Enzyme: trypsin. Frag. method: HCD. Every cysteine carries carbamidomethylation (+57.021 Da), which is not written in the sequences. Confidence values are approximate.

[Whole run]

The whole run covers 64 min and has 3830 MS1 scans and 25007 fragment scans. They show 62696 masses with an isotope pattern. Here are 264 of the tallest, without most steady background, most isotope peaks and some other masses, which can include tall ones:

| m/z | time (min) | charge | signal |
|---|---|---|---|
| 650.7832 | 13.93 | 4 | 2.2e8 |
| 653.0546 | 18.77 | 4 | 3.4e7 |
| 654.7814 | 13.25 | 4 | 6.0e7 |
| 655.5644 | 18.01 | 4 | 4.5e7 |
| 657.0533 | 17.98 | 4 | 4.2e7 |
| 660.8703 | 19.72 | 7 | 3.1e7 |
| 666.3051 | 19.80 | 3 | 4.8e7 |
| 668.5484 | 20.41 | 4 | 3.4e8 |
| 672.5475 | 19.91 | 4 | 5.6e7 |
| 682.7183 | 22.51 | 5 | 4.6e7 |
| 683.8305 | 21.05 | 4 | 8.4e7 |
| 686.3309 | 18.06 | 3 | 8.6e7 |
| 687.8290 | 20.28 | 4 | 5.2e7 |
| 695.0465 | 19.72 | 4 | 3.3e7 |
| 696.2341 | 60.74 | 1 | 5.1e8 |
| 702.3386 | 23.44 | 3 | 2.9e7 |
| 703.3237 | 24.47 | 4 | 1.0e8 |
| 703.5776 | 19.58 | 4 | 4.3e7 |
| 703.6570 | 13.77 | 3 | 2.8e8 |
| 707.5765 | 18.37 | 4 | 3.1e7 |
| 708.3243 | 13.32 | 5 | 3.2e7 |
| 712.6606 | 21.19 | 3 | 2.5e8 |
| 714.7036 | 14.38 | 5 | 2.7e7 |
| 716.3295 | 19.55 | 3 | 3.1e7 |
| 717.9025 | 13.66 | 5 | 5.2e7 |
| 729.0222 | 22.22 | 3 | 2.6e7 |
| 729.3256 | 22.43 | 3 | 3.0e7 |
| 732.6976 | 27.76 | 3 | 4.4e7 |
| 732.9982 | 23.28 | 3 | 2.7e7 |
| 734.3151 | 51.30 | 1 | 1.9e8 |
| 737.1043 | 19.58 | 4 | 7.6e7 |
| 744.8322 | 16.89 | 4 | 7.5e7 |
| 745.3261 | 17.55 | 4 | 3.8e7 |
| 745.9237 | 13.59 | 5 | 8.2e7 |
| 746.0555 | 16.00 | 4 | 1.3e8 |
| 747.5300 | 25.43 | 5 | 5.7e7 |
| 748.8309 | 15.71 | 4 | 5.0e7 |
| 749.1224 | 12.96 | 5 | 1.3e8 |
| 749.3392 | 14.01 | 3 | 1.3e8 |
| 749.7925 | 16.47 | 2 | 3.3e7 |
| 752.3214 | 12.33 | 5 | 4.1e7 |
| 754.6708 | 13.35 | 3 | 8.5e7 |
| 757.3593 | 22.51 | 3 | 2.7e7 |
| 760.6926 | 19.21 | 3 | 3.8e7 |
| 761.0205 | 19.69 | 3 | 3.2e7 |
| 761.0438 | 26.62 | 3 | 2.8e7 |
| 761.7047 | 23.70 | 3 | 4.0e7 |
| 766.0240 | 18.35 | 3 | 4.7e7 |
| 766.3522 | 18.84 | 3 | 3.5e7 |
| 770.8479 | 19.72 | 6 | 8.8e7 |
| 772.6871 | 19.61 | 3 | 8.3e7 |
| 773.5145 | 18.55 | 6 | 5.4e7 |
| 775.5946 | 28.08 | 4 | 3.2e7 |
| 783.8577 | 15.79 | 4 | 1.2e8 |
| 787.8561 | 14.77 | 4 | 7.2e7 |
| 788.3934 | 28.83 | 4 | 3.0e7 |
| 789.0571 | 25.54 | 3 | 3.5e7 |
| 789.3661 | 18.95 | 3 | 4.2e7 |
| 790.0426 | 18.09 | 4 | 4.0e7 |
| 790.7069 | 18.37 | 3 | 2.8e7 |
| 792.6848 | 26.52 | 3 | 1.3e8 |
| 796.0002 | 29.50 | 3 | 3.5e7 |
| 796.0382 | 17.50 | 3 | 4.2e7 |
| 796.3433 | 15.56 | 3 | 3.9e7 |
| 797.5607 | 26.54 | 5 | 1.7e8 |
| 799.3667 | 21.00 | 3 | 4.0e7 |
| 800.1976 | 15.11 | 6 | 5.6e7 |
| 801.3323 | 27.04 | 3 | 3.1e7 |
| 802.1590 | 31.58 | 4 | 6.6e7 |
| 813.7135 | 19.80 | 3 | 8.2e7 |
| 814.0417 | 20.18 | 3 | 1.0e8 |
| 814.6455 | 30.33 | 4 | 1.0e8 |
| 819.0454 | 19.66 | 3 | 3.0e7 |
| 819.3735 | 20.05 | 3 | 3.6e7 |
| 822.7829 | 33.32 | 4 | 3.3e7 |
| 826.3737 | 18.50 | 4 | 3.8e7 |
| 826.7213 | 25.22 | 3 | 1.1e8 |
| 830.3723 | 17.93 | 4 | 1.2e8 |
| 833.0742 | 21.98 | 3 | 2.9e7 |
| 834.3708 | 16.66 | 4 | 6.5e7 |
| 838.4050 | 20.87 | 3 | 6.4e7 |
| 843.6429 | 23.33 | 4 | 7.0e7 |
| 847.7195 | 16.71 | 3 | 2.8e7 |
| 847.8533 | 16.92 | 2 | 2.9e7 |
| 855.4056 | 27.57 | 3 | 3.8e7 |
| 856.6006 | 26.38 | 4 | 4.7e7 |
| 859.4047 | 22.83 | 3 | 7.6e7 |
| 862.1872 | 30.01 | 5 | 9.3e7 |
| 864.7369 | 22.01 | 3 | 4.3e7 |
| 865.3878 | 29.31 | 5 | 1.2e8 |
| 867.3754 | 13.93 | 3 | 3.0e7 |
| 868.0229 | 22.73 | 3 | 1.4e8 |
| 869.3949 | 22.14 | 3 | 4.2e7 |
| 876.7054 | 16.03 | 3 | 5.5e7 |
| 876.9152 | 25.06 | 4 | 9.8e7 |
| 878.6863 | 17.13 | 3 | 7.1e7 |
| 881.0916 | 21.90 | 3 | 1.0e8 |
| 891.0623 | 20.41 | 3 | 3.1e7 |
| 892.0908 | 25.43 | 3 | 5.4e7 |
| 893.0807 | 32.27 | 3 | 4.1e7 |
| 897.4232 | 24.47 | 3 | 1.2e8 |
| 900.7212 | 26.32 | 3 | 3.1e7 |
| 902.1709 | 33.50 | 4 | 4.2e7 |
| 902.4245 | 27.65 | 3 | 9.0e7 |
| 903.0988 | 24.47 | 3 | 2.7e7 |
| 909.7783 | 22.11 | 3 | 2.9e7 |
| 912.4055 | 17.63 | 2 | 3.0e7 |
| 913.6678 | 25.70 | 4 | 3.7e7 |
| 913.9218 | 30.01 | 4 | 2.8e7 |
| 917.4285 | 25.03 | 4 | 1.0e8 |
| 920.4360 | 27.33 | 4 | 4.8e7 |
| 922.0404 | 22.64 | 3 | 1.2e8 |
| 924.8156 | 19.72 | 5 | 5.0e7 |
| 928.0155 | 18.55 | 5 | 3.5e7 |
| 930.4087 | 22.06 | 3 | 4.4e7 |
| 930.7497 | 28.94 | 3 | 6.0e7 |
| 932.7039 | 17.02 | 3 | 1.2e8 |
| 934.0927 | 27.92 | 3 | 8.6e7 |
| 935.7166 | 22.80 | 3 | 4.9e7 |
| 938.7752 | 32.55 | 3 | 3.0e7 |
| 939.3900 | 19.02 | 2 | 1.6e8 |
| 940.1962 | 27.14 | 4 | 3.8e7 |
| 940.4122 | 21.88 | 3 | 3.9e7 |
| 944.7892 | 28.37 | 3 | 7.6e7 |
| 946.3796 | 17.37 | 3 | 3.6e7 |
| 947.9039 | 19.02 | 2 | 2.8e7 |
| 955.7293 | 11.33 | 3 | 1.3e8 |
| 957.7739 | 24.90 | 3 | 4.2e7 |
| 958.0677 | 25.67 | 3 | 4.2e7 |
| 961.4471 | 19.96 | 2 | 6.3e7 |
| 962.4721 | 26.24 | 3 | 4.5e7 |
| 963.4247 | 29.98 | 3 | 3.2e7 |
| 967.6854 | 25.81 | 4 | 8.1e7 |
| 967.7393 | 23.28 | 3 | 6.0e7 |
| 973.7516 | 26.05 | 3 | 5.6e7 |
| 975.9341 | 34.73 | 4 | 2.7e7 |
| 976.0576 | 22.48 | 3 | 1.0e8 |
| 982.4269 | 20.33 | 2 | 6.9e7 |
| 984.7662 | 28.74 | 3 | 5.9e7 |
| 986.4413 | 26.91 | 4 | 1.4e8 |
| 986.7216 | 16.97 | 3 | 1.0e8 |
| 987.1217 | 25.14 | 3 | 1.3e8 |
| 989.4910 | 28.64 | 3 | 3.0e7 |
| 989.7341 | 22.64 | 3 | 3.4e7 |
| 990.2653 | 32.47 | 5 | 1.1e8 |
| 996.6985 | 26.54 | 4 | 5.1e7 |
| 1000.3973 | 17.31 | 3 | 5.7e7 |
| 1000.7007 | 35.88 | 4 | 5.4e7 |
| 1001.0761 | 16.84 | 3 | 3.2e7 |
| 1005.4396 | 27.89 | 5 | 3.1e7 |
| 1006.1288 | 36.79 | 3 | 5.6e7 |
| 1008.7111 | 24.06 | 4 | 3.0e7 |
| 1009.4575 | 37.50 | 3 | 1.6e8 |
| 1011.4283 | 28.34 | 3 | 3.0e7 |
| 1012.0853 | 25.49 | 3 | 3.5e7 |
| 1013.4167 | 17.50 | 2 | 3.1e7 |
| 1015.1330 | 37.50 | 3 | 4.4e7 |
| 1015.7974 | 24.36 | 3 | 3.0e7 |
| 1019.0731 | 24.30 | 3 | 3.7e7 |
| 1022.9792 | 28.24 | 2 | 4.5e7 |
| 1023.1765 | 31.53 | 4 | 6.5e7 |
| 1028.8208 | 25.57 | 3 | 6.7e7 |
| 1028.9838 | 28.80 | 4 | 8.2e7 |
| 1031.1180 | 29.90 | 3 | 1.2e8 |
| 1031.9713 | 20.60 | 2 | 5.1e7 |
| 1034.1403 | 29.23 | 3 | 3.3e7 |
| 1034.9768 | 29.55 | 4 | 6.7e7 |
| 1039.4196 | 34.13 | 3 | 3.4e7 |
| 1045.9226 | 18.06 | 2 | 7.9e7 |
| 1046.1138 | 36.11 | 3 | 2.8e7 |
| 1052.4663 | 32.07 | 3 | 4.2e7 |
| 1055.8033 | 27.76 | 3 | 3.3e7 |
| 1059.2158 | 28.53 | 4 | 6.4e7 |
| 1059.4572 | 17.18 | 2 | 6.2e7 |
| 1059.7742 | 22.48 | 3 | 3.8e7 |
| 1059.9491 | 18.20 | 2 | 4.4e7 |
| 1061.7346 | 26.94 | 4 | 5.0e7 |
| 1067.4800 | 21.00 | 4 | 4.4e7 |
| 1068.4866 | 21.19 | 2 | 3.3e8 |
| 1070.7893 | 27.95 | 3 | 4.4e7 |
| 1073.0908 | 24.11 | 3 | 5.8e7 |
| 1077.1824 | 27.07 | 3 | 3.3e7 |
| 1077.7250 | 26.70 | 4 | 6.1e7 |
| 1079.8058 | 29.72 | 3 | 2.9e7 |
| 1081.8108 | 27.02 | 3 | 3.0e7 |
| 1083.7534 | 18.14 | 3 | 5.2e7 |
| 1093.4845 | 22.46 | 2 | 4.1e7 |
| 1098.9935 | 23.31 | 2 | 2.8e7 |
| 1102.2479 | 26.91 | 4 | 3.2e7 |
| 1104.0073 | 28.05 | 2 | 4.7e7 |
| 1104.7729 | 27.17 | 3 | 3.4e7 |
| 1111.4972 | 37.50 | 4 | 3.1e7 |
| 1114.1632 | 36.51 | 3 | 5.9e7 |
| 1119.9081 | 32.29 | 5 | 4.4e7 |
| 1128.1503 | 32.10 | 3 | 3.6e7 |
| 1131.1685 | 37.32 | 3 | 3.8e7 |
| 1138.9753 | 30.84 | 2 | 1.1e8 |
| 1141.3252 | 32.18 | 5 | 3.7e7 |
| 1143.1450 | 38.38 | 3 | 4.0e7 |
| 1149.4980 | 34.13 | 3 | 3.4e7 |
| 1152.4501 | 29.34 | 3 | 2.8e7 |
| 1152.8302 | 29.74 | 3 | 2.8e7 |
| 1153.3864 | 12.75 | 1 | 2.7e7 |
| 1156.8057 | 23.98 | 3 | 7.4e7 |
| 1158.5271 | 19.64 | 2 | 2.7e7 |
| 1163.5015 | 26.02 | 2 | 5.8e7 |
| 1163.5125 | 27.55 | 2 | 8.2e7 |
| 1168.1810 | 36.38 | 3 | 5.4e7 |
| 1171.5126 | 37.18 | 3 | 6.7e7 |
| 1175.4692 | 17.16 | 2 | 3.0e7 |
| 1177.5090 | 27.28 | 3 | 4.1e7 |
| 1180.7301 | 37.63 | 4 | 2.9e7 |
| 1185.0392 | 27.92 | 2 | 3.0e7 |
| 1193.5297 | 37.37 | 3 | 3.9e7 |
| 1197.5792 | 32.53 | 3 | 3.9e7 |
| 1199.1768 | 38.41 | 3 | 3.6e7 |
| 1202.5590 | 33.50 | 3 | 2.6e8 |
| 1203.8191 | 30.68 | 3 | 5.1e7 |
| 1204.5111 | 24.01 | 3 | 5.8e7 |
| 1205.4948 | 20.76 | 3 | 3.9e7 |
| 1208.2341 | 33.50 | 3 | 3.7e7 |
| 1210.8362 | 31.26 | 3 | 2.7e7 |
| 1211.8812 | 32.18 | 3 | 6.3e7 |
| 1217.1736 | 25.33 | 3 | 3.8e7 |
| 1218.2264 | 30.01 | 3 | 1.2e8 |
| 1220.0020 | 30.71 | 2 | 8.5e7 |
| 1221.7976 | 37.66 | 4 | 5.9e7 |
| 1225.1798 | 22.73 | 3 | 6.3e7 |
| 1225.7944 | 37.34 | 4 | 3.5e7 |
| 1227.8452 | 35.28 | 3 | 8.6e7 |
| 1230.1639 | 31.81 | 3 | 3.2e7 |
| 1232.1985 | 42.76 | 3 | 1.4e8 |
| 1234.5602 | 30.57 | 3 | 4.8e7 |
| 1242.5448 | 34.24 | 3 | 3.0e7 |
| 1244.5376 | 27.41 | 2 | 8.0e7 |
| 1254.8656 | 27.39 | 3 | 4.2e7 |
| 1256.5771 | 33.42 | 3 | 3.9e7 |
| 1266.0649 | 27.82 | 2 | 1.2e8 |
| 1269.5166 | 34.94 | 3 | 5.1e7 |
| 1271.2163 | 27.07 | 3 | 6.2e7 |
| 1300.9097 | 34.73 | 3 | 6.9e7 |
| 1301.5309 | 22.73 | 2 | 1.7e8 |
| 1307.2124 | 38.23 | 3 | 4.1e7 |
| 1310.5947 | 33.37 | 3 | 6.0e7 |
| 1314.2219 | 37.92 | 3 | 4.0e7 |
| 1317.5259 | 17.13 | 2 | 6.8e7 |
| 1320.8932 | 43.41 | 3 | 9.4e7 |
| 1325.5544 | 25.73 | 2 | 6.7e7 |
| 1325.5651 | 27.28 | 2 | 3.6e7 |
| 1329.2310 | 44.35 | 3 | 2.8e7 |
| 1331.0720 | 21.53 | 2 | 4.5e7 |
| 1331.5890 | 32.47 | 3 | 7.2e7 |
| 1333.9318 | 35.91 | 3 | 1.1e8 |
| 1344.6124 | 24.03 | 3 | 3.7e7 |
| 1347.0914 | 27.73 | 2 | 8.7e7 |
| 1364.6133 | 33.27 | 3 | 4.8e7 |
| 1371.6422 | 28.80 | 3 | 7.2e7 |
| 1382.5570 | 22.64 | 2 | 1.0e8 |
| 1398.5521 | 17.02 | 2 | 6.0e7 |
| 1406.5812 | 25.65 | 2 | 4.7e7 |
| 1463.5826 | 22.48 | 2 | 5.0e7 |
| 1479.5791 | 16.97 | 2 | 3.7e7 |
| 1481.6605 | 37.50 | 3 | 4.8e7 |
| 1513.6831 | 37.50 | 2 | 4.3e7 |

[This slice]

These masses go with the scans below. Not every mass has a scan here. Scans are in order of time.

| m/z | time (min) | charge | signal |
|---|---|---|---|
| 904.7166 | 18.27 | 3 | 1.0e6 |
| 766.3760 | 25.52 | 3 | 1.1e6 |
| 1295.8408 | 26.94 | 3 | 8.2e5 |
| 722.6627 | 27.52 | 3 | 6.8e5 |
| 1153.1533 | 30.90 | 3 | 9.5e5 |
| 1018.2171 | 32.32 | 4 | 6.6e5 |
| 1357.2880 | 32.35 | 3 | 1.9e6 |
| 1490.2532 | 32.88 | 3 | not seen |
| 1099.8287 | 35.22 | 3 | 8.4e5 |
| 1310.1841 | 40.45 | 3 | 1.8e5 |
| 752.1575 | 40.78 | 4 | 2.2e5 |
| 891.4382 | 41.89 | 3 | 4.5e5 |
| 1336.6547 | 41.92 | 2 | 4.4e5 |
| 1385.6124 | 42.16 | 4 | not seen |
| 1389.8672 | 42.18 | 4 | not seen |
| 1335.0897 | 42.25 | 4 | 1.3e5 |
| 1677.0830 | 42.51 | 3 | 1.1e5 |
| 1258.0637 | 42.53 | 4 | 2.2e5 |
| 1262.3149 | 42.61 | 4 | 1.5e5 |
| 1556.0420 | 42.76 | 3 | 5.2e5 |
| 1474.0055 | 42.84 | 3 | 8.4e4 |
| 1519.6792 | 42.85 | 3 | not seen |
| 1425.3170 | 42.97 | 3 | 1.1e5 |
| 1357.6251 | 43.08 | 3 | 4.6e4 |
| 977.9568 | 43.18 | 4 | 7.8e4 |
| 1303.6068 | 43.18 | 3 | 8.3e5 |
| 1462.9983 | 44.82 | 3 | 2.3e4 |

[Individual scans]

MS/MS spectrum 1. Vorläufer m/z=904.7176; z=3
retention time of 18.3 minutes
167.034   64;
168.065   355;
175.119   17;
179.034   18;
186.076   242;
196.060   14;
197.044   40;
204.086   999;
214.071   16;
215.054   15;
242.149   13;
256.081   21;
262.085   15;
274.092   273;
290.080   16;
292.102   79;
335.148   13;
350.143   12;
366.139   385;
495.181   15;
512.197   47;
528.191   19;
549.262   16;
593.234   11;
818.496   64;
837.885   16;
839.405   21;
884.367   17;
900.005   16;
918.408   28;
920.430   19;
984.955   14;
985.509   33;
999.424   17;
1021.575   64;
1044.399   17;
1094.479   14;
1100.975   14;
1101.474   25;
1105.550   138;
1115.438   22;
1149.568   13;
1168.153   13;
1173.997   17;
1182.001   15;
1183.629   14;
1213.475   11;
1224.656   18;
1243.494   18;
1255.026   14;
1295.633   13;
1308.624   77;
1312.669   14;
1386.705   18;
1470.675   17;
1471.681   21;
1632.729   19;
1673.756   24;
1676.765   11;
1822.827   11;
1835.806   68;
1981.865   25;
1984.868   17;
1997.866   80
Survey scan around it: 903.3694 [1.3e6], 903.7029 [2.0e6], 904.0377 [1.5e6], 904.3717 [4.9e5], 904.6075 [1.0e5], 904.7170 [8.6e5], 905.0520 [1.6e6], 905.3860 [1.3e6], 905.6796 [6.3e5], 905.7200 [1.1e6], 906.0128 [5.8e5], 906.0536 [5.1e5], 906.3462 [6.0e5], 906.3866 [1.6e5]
Sequence: not identified

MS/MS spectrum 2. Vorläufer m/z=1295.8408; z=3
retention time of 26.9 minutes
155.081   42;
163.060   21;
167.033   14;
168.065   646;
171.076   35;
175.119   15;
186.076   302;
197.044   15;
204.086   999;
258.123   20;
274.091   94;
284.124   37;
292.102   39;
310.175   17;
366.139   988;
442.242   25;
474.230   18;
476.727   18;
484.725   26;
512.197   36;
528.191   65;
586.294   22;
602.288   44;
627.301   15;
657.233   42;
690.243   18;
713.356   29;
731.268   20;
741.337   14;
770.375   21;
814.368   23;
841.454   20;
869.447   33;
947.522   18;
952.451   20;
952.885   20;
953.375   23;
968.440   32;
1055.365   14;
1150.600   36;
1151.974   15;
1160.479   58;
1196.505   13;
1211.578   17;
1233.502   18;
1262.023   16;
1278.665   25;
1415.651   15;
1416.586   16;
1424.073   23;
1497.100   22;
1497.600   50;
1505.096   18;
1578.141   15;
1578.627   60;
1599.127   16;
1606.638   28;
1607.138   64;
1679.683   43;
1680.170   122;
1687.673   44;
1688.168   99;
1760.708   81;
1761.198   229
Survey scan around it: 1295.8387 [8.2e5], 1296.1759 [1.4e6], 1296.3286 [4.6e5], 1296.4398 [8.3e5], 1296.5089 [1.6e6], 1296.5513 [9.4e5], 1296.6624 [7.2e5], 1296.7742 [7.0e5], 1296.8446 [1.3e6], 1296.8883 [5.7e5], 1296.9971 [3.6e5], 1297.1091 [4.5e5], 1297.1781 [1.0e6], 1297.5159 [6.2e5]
Sequence: AWGTPCEM[+15.9949]CPAVNTSEYK, glycosylated (about 1769 Da of glycan, composition uncertain) - 90%
Interpreted peaks:
168.07 → HexNAc-2H2O
186.08 → HexNAc-H2O
204.09 → HexNAc
258.12 → b2
310.18 → y2
366.14 → HexHexNAc
512.20 → HexHexNAcFuc
528.19 → Hex2HexNAc
627.30 → y5
741.34 → y6
1160.48 → Y1^2
1233.50 → Y1+Fuc^2
1262.02 → Y2^2
1424.07 → Y4^2
1505.10 → Y5^2

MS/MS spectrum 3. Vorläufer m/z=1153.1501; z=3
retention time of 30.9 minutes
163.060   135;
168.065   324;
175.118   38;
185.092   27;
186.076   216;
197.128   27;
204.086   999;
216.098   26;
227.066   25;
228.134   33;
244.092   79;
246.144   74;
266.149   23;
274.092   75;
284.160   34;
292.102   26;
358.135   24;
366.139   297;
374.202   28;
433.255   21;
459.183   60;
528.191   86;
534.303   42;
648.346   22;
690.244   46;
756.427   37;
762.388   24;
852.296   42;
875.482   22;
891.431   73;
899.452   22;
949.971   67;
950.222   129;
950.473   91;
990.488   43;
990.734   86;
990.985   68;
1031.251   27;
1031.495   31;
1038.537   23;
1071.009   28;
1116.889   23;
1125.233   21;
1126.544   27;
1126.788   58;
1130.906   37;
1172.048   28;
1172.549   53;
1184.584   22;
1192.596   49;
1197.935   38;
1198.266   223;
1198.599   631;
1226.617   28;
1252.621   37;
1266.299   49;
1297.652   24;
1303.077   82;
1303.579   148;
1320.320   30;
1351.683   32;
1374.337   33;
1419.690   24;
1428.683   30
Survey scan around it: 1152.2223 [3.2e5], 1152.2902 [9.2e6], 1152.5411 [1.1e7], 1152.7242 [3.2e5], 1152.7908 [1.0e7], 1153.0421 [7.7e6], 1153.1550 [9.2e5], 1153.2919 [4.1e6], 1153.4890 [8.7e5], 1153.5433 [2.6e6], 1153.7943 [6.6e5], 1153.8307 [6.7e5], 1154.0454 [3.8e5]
Sequence: no confident match

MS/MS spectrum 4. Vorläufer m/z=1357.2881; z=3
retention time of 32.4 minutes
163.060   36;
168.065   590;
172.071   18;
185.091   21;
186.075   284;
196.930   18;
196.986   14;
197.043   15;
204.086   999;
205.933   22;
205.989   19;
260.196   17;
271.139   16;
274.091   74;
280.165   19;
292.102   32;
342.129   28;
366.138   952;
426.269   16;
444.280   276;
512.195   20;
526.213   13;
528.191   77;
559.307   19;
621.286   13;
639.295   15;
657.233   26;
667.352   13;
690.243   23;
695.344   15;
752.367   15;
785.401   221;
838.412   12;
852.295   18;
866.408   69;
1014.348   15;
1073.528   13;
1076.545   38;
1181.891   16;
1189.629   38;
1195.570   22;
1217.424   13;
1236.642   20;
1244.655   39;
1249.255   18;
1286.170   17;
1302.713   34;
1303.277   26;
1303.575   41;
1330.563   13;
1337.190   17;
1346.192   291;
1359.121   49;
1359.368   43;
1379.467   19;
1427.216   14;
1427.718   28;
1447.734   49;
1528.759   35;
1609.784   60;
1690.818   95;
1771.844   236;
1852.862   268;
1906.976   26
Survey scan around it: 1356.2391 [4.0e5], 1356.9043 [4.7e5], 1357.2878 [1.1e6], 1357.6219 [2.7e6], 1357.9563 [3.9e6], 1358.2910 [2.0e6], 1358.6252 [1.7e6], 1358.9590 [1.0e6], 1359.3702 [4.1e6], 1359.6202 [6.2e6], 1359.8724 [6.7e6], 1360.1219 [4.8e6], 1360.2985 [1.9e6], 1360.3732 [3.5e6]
Sequence: GNVISSHGNPILLNSSIPEDPSIK with an N-glycan of about 1582 Da, composition not settled - 90%
Interpreted peaks:
168.07 → HexNAc-2H2O
172.07 → b2
185.09 → int PS
186.08 → HexNAc-H2O
204.09 → HexNAc
260.20 → y2
271.14 → b3
342.13 → int PED
366.14 → HexHexNAc
426.27 → y4-H2O
444.28 → y4
526.21 → int PEDPS
528.19 → Hex2HexNAc
559.31 → y5
639.30 → int PEDPSI
667.35 → a7
695.34 → b7
752.37 → b8
785.40 → y7
838.41 → a9
866.41 → b9
1073.53 → Y4^3
1076.55 → b11
1189.63 → b12
1244.66 → Y0^2
1302.71 → b13
1346.19 → Y1^2
1447.73 → Y2^2
1528.76 → Y3^2
1609.78 → Y4^2
1690.82 → Y5^2

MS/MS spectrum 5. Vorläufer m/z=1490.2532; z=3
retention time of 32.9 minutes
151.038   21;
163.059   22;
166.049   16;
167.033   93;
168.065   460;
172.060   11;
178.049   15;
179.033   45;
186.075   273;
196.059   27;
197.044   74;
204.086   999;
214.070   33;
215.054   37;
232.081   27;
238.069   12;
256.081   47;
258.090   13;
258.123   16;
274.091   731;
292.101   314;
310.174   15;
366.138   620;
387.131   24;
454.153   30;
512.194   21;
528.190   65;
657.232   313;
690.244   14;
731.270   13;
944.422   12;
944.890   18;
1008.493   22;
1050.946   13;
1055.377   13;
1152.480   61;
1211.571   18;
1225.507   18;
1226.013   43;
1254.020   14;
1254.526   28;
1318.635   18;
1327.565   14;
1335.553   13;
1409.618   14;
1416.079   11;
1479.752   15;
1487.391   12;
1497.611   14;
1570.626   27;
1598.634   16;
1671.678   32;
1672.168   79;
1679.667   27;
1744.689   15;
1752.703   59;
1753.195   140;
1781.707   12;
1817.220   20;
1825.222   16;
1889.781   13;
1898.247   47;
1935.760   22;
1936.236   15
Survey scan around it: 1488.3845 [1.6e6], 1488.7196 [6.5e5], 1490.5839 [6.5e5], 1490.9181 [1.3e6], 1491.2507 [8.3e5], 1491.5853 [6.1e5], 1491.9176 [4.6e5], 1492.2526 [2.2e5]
Sequence: not identified

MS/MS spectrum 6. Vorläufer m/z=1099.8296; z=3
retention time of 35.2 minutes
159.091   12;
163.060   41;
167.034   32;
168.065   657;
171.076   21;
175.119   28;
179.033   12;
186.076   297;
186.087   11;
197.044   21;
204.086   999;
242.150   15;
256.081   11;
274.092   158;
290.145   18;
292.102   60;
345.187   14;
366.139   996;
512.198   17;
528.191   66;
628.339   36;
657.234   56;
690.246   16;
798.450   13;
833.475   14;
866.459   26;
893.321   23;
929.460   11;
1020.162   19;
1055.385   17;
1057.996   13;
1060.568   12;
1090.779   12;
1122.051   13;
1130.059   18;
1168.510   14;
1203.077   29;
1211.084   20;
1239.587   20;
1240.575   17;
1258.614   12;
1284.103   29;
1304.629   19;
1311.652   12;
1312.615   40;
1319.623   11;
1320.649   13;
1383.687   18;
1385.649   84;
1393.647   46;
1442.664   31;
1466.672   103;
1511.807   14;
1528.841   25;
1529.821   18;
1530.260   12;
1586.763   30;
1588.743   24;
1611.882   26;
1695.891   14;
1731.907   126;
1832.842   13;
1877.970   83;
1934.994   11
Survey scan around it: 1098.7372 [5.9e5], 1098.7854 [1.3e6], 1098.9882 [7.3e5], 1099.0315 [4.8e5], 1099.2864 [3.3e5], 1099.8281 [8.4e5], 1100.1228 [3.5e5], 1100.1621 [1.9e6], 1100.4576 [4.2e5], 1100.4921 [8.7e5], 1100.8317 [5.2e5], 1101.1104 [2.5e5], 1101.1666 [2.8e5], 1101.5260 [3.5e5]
Sequence: LGALNSSLQLLEDR plus an N-glycan near 1769 Da; its composition is open - 90%
Interpreted peaks:
168.07 → HexNAc-2H2O
175.12 → y1
186.08 → HexNAc-H2O
204.09 → HexNAc
242.15 → b3
290.15 → y2
366.14 → HexHexNAc
512.20 → HexHexNAcFuc
528.19 → Hex2HexNAc
628.34 → y5-NH3
866.46 → b9-H2O
1060.57 → y9
1130.06 → Y4^2
1211.08 → Y5^2
1528.84 → Y0
1731.91 → Y1
1877.97 → Y1+Fuc
1934.99 → Y2

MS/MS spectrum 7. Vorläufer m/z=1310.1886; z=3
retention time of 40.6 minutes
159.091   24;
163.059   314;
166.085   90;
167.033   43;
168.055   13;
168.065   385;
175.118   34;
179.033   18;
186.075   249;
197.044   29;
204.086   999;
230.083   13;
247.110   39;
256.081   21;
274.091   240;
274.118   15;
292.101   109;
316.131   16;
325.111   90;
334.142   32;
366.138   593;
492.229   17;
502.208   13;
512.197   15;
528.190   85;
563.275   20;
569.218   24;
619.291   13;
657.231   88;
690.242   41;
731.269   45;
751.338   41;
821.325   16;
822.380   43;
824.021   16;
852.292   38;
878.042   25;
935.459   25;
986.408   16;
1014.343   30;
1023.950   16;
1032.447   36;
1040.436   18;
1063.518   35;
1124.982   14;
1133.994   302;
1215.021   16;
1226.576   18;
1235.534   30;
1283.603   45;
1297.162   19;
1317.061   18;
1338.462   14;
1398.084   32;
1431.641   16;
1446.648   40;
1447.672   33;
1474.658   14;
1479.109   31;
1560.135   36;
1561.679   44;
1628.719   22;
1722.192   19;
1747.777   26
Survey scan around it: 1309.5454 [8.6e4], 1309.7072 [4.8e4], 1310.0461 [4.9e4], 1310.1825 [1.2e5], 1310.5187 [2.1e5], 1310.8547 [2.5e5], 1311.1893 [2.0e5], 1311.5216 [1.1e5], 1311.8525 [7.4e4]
Sequence: VM[+15.9949]SWWDYGYQIAGMANR, glycosylated (about 1865 Da of glycan, composition uncertain) - 90%
Interpreted peaks:
159.09 → imm W
168.07 → HexNAc-2H2O
175.12 → y1
186.08 → HexNAc-H2O
204.09 → HexNAc
247.11 → b2
274.12 → int SW
316.13 → b3-H2O
334.14 → b3
366.14 → HexHexNAc
502.21 → b4-H2O
528.19 → Hex2HexNAc
619.29 → y6
821.33 → b6
824.02 → Y2^3
878.04 → Y3^3
1032.45 → Y0^2
1133.99 → Y1^2
1235.53 → Y2^2

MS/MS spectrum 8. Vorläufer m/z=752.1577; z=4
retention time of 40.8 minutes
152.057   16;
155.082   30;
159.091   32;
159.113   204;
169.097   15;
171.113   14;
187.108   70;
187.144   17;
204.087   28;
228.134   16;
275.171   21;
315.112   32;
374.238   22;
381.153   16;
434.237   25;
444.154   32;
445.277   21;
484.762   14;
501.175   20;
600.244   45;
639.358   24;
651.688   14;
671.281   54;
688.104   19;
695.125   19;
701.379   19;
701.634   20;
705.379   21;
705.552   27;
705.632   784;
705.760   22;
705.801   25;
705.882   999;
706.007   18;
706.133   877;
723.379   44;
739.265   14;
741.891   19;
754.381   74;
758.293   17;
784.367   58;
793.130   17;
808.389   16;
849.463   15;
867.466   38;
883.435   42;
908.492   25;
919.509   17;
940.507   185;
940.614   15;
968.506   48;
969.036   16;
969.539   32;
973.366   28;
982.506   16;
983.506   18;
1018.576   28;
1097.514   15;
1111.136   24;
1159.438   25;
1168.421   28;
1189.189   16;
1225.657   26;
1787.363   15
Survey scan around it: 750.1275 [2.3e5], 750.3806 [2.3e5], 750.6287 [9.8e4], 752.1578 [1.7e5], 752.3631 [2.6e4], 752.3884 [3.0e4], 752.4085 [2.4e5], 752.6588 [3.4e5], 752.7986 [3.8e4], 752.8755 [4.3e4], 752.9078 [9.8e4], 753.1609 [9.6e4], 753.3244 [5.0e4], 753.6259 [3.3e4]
Sequence: SVPGCEGVALVVAQTKAISGLTIDGHAVGAK - 90%
Interpreted peaks:
159.11 → a2
169.10 → b2-H2O
187.11 → b2
275.17 → y3
374.24 → y4
434.24 → y9^2
445.28 → y5
484.76 → y10^2
639.36 → y7
705.63 → y29^4
705.88 → y29^4 isotope
706.13 → y29^4 2nd isotope
754.38 → y8
849.46 → y9-H2O
867.47 → y9
919.51 → y19^2
940.51 → y29^3
968.51 → y10
969.04 → y20^2
969.54 → y20^2 isotope
1018.58 → y21^2
1225.66 → y13

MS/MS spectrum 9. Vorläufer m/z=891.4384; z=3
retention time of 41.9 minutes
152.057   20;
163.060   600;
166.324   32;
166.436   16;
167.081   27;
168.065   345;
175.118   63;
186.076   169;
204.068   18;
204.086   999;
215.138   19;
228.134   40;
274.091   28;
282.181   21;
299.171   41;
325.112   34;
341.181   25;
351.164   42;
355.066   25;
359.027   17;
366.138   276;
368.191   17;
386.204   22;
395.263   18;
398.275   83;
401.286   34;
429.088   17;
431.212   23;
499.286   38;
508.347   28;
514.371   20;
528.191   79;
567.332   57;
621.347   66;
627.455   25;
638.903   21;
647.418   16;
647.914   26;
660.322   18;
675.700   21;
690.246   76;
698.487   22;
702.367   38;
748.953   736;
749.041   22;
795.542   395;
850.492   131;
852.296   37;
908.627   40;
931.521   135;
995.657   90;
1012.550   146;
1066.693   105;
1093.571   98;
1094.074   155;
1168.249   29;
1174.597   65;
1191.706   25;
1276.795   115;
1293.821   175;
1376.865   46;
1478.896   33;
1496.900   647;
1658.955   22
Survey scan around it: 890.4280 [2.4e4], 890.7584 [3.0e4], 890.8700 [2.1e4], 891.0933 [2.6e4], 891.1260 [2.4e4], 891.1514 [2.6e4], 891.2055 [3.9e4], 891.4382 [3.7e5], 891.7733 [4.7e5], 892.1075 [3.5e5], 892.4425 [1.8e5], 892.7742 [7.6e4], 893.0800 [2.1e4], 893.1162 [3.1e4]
Sequence: LN[+1378.4757]ASLPALLLIR - 90%
Interpreted peaks:
168.07 → HexNAc-2H2O
175.12 → y1
186.08 → HexNAc-H2O
204.09 → HexNAc
228.13 → b2
282.18 → int LPA
299.17 → b3
366.14 → HexHexNAc
368.19 → b4-H2O
386.20 → b4
395.26 → int LPAL
398.28 → y7^2
401.29 → y3
499.29 → b5
508.35 → int PALLL
514.37 → y4
528.19 → Hex2HexNAc
567.33 → Y2^3
621.35 → Y3^3
627.46 → y5
647.42 → Y0^2
698.49 → y6
748.95 → Y1^2
795.54 → y7
850.49 → Y2^2
908.63 → y8
931.52 → Y3^2
995.66 → y9
1012.55 → Y4^2
1066.69 → y10
1093.57 → Y5^2
1094.07 → Y5^2 isotope
1293.82 → Y0
1496.90 → Y1

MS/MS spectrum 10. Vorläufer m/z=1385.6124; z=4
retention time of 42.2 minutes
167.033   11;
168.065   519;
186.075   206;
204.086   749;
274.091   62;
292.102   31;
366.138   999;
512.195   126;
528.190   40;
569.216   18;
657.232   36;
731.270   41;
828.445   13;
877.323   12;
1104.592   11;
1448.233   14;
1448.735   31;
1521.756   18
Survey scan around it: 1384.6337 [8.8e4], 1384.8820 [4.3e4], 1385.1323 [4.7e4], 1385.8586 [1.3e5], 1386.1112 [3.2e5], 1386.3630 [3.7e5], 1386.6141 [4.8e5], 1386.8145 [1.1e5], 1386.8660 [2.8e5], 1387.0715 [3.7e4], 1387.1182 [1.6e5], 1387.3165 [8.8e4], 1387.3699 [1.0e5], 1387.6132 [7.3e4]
Sequence: none found

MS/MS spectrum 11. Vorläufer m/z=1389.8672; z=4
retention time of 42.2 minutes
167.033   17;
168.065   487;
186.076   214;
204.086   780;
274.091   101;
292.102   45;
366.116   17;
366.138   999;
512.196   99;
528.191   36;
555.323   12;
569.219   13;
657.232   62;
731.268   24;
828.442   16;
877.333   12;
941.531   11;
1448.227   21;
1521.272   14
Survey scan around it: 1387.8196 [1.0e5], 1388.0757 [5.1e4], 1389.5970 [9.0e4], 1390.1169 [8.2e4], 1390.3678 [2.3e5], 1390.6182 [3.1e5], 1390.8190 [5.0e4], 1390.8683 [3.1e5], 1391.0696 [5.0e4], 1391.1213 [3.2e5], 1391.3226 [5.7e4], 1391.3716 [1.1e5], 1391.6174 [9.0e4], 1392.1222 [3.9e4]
Sequence: unknown

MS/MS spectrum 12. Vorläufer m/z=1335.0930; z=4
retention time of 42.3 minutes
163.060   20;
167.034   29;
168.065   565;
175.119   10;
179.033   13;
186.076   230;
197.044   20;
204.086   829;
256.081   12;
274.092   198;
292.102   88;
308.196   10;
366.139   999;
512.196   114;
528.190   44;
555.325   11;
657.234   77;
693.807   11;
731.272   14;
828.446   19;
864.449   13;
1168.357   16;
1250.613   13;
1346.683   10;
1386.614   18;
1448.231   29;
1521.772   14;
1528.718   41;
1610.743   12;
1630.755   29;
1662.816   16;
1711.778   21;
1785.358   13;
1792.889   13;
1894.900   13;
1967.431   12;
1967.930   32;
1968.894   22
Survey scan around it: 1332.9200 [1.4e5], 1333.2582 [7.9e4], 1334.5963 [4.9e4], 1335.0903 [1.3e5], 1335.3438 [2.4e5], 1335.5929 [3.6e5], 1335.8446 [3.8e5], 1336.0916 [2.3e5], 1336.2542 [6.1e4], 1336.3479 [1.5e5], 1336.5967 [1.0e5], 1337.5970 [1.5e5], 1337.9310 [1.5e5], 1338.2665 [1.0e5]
Sequence: unassigned

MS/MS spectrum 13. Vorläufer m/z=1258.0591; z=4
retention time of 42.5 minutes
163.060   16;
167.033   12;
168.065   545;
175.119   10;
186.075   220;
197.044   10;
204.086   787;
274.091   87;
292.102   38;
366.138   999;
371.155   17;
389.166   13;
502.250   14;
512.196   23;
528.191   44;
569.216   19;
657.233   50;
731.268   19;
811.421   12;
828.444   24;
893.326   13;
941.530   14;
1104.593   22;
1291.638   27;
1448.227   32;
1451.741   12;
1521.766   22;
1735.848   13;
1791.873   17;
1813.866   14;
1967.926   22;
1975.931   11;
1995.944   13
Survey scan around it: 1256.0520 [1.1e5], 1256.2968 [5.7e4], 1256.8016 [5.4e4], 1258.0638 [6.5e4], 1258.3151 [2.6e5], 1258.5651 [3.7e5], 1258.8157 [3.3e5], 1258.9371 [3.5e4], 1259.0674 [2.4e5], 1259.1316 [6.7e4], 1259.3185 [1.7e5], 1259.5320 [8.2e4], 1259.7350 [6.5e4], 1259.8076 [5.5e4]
Sequence: no peptide assigned

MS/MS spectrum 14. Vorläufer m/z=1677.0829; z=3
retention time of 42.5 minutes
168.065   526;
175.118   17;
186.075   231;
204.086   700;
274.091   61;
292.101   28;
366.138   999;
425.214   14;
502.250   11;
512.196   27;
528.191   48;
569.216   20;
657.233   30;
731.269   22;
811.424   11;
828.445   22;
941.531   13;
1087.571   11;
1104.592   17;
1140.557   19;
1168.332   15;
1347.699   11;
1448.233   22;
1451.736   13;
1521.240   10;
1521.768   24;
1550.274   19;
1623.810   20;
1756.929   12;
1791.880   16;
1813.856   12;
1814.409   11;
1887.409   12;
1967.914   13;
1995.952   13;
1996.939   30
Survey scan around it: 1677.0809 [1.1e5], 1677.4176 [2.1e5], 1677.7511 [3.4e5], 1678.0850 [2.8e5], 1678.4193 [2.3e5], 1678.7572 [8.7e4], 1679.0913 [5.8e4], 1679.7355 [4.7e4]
Sequence: unknown

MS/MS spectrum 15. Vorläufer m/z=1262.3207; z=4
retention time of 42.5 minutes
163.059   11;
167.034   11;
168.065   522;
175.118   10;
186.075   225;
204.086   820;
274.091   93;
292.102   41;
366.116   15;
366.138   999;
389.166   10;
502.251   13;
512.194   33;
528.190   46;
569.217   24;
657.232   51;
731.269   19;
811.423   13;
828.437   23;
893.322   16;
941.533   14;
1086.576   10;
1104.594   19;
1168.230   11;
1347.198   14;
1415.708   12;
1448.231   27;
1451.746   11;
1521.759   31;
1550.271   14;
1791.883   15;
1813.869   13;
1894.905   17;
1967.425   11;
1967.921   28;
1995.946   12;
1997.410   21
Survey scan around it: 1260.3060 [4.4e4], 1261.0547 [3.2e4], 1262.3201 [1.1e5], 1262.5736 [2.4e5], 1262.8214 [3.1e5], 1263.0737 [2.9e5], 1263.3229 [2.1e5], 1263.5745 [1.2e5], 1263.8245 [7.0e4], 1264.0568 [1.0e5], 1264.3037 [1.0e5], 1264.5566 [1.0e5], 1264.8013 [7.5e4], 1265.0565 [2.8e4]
Sequence: unidentified

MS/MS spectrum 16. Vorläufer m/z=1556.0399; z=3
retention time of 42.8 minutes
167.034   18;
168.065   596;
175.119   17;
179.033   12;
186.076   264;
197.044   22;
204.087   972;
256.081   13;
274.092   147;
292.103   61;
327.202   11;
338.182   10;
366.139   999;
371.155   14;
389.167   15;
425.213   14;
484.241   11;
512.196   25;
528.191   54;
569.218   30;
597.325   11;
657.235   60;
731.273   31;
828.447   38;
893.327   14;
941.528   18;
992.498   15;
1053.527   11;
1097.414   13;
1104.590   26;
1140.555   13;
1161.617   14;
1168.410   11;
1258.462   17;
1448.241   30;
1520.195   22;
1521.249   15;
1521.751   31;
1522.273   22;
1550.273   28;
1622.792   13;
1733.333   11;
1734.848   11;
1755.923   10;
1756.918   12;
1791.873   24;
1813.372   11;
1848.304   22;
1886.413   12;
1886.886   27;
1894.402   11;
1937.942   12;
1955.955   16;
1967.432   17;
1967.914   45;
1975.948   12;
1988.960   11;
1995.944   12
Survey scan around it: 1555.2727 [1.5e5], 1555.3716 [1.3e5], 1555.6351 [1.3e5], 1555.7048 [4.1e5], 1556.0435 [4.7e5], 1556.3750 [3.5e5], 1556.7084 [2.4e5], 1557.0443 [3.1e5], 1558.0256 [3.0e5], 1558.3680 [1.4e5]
Sequence: SDSVILNVLYGPDAPTISPLNTSYR plus an N-glycan near 1972 Da; its composition is open, taking the precursor as the M+2 isotope peak - 90%
Interpreted peaks:
168.07 → HexNAc-2H2O
175.12 → y1
186.08 → HexNAc-H2O
204.09 → HexNAc
327.20 → int LNV
338.18 → y2
366.14 → HexHexNAc
371.16 → b4-H2O
389.17 → b4
425.21 → y3
484.24 → b5-H2O
512.20 → HexHexNAcFuc
528.19 → Hex2HexNAc
597.33 → b6-H2O
828.45 → b8
941.53 → b9
1104.59 → b10
1161.62 → b11
1448.24 → Y1^2
1521.25 → Y1+Fuc^2
1521.75 → Y1+Fuc^2 isotope
1622.79 → Y2+Fuc^2
1734.85 → y16-NH3
1755.92 → b17
1756.92 → b17 isotope

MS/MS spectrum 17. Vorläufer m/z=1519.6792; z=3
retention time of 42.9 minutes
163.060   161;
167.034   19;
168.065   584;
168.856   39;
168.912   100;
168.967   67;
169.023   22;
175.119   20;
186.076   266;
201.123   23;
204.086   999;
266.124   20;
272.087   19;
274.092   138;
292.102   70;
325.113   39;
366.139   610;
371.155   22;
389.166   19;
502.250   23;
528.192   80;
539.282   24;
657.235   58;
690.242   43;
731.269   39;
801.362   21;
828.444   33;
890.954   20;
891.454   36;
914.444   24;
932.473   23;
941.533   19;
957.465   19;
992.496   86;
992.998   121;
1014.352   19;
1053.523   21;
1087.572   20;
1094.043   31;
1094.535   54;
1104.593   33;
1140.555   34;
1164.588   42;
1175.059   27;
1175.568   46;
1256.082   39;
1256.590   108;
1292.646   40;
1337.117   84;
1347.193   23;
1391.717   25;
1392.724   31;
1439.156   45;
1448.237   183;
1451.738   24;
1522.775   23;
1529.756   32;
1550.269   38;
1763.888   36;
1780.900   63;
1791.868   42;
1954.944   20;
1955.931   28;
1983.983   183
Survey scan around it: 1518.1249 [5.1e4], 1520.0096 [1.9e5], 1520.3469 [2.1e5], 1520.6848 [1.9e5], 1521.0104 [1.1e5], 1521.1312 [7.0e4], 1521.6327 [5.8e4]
Sequence: unassigned

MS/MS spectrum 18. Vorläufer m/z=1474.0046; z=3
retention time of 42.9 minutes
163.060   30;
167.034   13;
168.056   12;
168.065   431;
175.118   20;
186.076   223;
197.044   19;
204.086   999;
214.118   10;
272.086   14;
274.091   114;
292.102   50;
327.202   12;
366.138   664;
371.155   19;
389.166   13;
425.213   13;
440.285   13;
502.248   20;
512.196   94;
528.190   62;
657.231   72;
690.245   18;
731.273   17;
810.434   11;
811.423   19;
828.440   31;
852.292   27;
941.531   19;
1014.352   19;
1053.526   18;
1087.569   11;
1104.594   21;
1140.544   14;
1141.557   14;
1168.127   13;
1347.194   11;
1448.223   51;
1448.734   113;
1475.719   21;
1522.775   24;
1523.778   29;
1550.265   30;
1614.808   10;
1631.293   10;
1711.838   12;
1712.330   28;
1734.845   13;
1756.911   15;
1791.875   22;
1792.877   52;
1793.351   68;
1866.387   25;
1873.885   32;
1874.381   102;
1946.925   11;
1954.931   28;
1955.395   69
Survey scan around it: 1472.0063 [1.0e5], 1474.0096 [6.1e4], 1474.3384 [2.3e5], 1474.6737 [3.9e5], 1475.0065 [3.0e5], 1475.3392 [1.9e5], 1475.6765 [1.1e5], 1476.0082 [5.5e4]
Sequence: SDSVILNVLYGPDAPTISPLNTSYR, glycosylated (about 1728 Da of glycan, composition uncertain) - 90%
Interpreted peaks:
168.07 → HexNAc-2H2O
175.12 → y1
186.08 → HexNAc-H2O
204.09 → HexNAc
214.12 → int NV
272.09 → b3-H2O
327.20 → int LNV
366.14 → HexHexNAc
371.16 → b4-H2O
389.17 → b4
425.21 → y3
440.29 → int VILN
502.25 → b5
512.20 → HexHexNAcFuc
528.19 → Hex2HexNAc
810.43 → b8-H2O
811.42 → b8-NH3
828.44 → b8
941.53 → b9
1087.57 → b10-NH3
1104.59 → b10
1141.56 → Y4^3
1448.22 → Y1^2
1448.73 → Y1^2 isotope
1523.78 → b15-H2O
1711.84 → Y4^2
1712.33 → Y4^2 isotope
1734.85 → y16-NH3

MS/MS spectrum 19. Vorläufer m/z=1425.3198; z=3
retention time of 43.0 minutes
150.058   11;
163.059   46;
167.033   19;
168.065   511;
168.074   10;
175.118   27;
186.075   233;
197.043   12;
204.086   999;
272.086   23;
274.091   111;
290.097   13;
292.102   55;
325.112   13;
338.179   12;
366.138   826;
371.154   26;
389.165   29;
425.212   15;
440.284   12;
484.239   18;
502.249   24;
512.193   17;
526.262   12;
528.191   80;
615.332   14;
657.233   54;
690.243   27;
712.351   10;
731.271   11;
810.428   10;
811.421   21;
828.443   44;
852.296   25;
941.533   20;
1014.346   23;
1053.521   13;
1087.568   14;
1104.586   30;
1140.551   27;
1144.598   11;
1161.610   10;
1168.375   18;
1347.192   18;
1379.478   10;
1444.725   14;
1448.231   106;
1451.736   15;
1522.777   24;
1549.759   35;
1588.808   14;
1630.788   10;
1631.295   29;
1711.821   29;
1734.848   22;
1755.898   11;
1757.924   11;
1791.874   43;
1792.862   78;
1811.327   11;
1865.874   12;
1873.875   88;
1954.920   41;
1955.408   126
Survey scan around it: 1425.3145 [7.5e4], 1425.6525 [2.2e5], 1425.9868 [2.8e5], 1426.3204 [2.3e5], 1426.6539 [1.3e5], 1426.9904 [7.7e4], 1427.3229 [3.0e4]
Sequence: SDSVILNVLYGPDAPTISPLNTSYR carrying about 1582 Da of N-glycan of unsettled composition - 90%
Interpreted peaks:
168.07 → HexNAc-2H2O
175.12 → y1
186.08 → HexNAc-H2O
204.09 → HexNAc
272.09 → b3-H2O
290.10 → b3
338.18 → y2
366.14 → HexHexNAc
371.15 → b4-H2O
389.17 → b4
425.21 → y3
440.28 → int VILN
484.24 → b5-H2O
502.25 → b5
526.26 → y4
528.19 → Hex2HexNAc
615.33 → b6
712.35 → b7-NH3
810.43 → b8-H2O
811.42 → b8-NH3
828.44 → b8
941.53 → b9
1087.57 → b10-NH3
1104.59 → b10
1161.61 → b11
1444.73 → b14
1448.23 → Y1^2
1549.76 → Y2^2
1630.79 → Y3^2
1631.30 → Y3^2 isotope
1711.82 → Y4^2
1755.90 → b17

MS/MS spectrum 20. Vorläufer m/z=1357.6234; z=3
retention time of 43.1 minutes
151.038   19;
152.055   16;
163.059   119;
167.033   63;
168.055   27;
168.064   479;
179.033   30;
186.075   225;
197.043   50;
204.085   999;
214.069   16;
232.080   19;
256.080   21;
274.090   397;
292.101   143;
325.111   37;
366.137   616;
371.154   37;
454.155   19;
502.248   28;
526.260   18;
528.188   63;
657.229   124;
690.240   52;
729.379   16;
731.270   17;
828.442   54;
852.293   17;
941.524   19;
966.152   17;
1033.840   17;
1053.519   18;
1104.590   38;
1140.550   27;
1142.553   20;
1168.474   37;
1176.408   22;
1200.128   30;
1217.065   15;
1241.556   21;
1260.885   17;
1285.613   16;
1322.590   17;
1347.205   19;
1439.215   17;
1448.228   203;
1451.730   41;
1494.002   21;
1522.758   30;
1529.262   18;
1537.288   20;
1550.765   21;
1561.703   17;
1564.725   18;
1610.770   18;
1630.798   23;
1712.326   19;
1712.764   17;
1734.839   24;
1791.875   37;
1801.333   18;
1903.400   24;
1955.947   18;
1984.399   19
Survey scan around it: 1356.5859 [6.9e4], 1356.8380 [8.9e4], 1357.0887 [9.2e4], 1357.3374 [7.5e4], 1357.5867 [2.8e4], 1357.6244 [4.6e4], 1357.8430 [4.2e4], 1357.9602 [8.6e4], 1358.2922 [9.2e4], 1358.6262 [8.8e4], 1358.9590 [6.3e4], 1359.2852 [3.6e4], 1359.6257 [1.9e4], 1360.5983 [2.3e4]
Sequence: SDSVILNVLYGPDAPTISPLNTSYR plus an N-glycan near 1378 Da; its composition is open - 90%
Interpreted peaks:
168.06 → HexNAc-2H2O
186.08 → HexNAc-H2O
204.09 → HexNAc
366.14 → HexHexNAc
371.15 → b4-H2O
502.25 → b5
526.26 → y4
528.19 → Hex2HexNAc
729.38 → b7
828.44 → b8
941.52 → b9
1104.59 → b10
1448.23 → Y1^2
1630.80 → Y3^2
1734.84 → y16-NH3

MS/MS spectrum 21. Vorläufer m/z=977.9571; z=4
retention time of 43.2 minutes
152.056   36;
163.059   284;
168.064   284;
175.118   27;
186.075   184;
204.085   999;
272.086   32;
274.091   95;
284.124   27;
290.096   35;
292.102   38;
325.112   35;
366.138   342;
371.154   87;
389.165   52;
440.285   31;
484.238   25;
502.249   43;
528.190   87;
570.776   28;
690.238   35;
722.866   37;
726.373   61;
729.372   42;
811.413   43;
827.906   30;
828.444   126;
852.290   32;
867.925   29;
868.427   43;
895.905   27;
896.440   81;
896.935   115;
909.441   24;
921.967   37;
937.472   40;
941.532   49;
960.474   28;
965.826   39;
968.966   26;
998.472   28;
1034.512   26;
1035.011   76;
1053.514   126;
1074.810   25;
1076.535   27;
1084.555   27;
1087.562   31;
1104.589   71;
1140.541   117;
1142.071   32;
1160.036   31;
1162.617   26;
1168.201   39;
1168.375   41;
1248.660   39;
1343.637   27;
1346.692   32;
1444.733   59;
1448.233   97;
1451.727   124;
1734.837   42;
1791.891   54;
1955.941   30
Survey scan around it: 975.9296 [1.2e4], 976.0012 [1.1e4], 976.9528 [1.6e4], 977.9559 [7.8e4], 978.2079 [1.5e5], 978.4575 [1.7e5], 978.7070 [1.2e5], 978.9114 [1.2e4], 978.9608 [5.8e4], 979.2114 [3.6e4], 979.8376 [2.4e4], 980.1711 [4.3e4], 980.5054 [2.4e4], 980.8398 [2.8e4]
Sequence: SDSVILNVLYGPDAPTISPLNTSYR carrying about 1216 Da of N-glycan of unsettled composition - 90%
Interpreted peaks:
168.06 → HexNAc-2H2O
175.12 → y1
186.08 → HexNAc-H2O
204.09 → HexNAc
272.09 → b3-H2O
284.12 → int PDA
290.10 → b3
366.14 → HexHexNAc
371.15 → b4-H2O
389.17 → b4
440.29 → int VILN
484.24 → b5-H2O
502.25 → b5
528.19 → Hex2HexNAc
729.37 → b7
811.41 → b8-NH3
828.44 → b8
867.93 → y16-NH3^2
868.43 → y16-NH3^2 isotope
896.94 → Y5^4
937.47 → y8
941.53 → b9
965.83 → Y1^3
1087.56 → b10-NH3
1104.59 → b10
1248.66 → y11
1346.69 → Y0^2
1444.73 → b14
1448.23 → Y1^2
1734.84 → y16-NH3

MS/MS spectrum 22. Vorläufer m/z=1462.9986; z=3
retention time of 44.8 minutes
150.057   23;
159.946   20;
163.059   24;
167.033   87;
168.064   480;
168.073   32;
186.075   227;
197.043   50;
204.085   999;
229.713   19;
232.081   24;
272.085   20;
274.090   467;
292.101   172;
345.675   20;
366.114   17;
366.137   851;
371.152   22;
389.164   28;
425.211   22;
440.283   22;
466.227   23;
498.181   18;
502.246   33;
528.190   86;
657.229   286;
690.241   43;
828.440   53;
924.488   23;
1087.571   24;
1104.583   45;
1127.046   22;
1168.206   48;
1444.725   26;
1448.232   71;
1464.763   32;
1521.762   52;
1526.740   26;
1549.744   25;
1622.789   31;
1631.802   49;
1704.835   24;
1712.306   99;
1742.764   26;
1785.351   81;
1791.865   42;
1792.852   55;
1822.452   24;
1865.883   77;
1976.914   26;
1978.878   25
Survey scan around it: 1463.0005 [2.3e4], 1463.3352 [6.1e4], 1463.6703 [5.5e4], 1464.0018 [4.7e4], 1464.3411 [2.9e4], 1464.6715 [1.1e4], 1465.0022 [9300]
Sequence: SDSVILNVLYGPDAPTISPLNTSYR plus an N-glycan near 1695 Da; its composition is open - 90%
Interpreted peaks:
168.06 → HexNAc-2H2O
186.08 → HexNAc-H2O
204.09 → HexNAc
272.09 → b3-H2O
274.09 → NeuAc-H2O
292.10 → NeuAc
366.14 → HexHexNAc
371.15 → b4-H2O
389.16 → b4
425.21 → y3
440.28 → int VILN
502.25 → b5
528.19 → Hex2HexNAc
657.23 → HexHexNAcNeuAc
828.44 → b8
924.49 → b9-NH3
1104.58 → b10
1444.73 → b14
1448.23 → Y1^2
1622.79 → Y2+Fuc^2
1792.85 → Y5^2

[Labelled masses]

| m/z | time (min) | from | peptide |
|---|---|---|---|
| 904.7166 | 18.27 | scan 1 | unlabelled |
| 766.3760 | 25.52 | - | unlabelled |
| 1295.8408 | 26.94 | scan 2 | AWGTPCEM[+15.9949]CPAVNTSEYK, glycosylated (about 1769 Da of glycan, composition uncertain) |
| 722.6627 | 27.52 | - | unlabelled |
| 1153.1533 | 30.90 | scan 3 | unlabelled |
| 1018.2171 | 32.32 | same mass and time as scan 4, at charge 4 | GNVISSHGNPILLNSSIPEDPSIK carrying about 1582 Da of N-glycan of unsettled composition |
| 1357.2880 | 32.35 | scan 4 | GNVISSHGNPILLNSSIPEDPSIK with an N-glycan of about 1582 Da, composition not settled |
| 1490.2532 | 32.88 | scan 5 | unlabelled |
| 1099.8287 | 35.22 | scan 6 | LGALNSSLQLLEDR carrying about 1769 Da of N-glycan of unsettled composition |
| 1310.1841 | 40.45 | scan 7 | VM[+15.9949]SWWDYGYQIAGMANR plus an N-glycan near 1865 Da; its composition is open |
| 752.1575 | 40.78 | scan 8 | SVPGCEGVALVVAQTKAISGLTIDGHAVGAK |
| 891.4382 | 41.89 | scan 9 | LN[+1378.4757]ASLPALLLIR |
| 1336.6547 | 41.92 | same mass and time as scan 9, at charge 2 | LN[+1378.4757]ASLPALLLIR |
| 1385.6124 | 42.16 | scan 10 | unlabelled |
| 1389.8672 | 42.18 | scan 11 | unlabelled |
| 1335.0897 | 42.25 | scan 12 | unlabelled |
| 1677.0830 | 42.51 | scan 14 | unlabelled |
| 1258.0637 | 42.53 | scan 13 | unlabelled |
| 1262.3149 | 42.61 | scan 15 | unlabelled |
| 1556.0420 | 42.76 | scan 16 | SDSVILNVLYGPDAPTISPLNTSYR carrying about 1972 Da of N-glycan of unsettled composition, taking the precursor as the M+2 isotope peak |
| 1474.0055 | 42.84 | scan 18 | SDSVILNVLYGPDAPTISPLNTSYR, glycosylated (about 1728 Da of glycan, composition uncertain) |
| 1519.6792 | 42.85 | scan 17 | unlabelled |
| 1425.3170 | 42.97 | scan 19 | SDSVILNVLYGPDAPTISPLNTSYR, glycosylated (about 1582 Da of glycan, composition uncertain) |
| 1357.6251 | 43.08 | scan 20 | SDSVILNVLYGPDAPTISPLNTSYR, glycosylated (about 1378 Da of glycan, composition uncertain) |
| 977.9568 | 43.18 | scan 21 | SDSVILNVLYGPDAPTISPLNTSYR plus an N-glycan near 1216 Da; its composition is open |
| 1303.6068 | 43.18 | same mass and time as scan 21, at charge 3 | SDSVILNVLYGPDAPTISPLNTSYR with an N-glycan of about 1216 Da, composition not settled |
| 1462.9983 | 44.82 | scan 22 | SDSVILNVLYGPDAPTISPLNTSYR, glycosylated (about 1695 Da of glycan, composition uncertain) |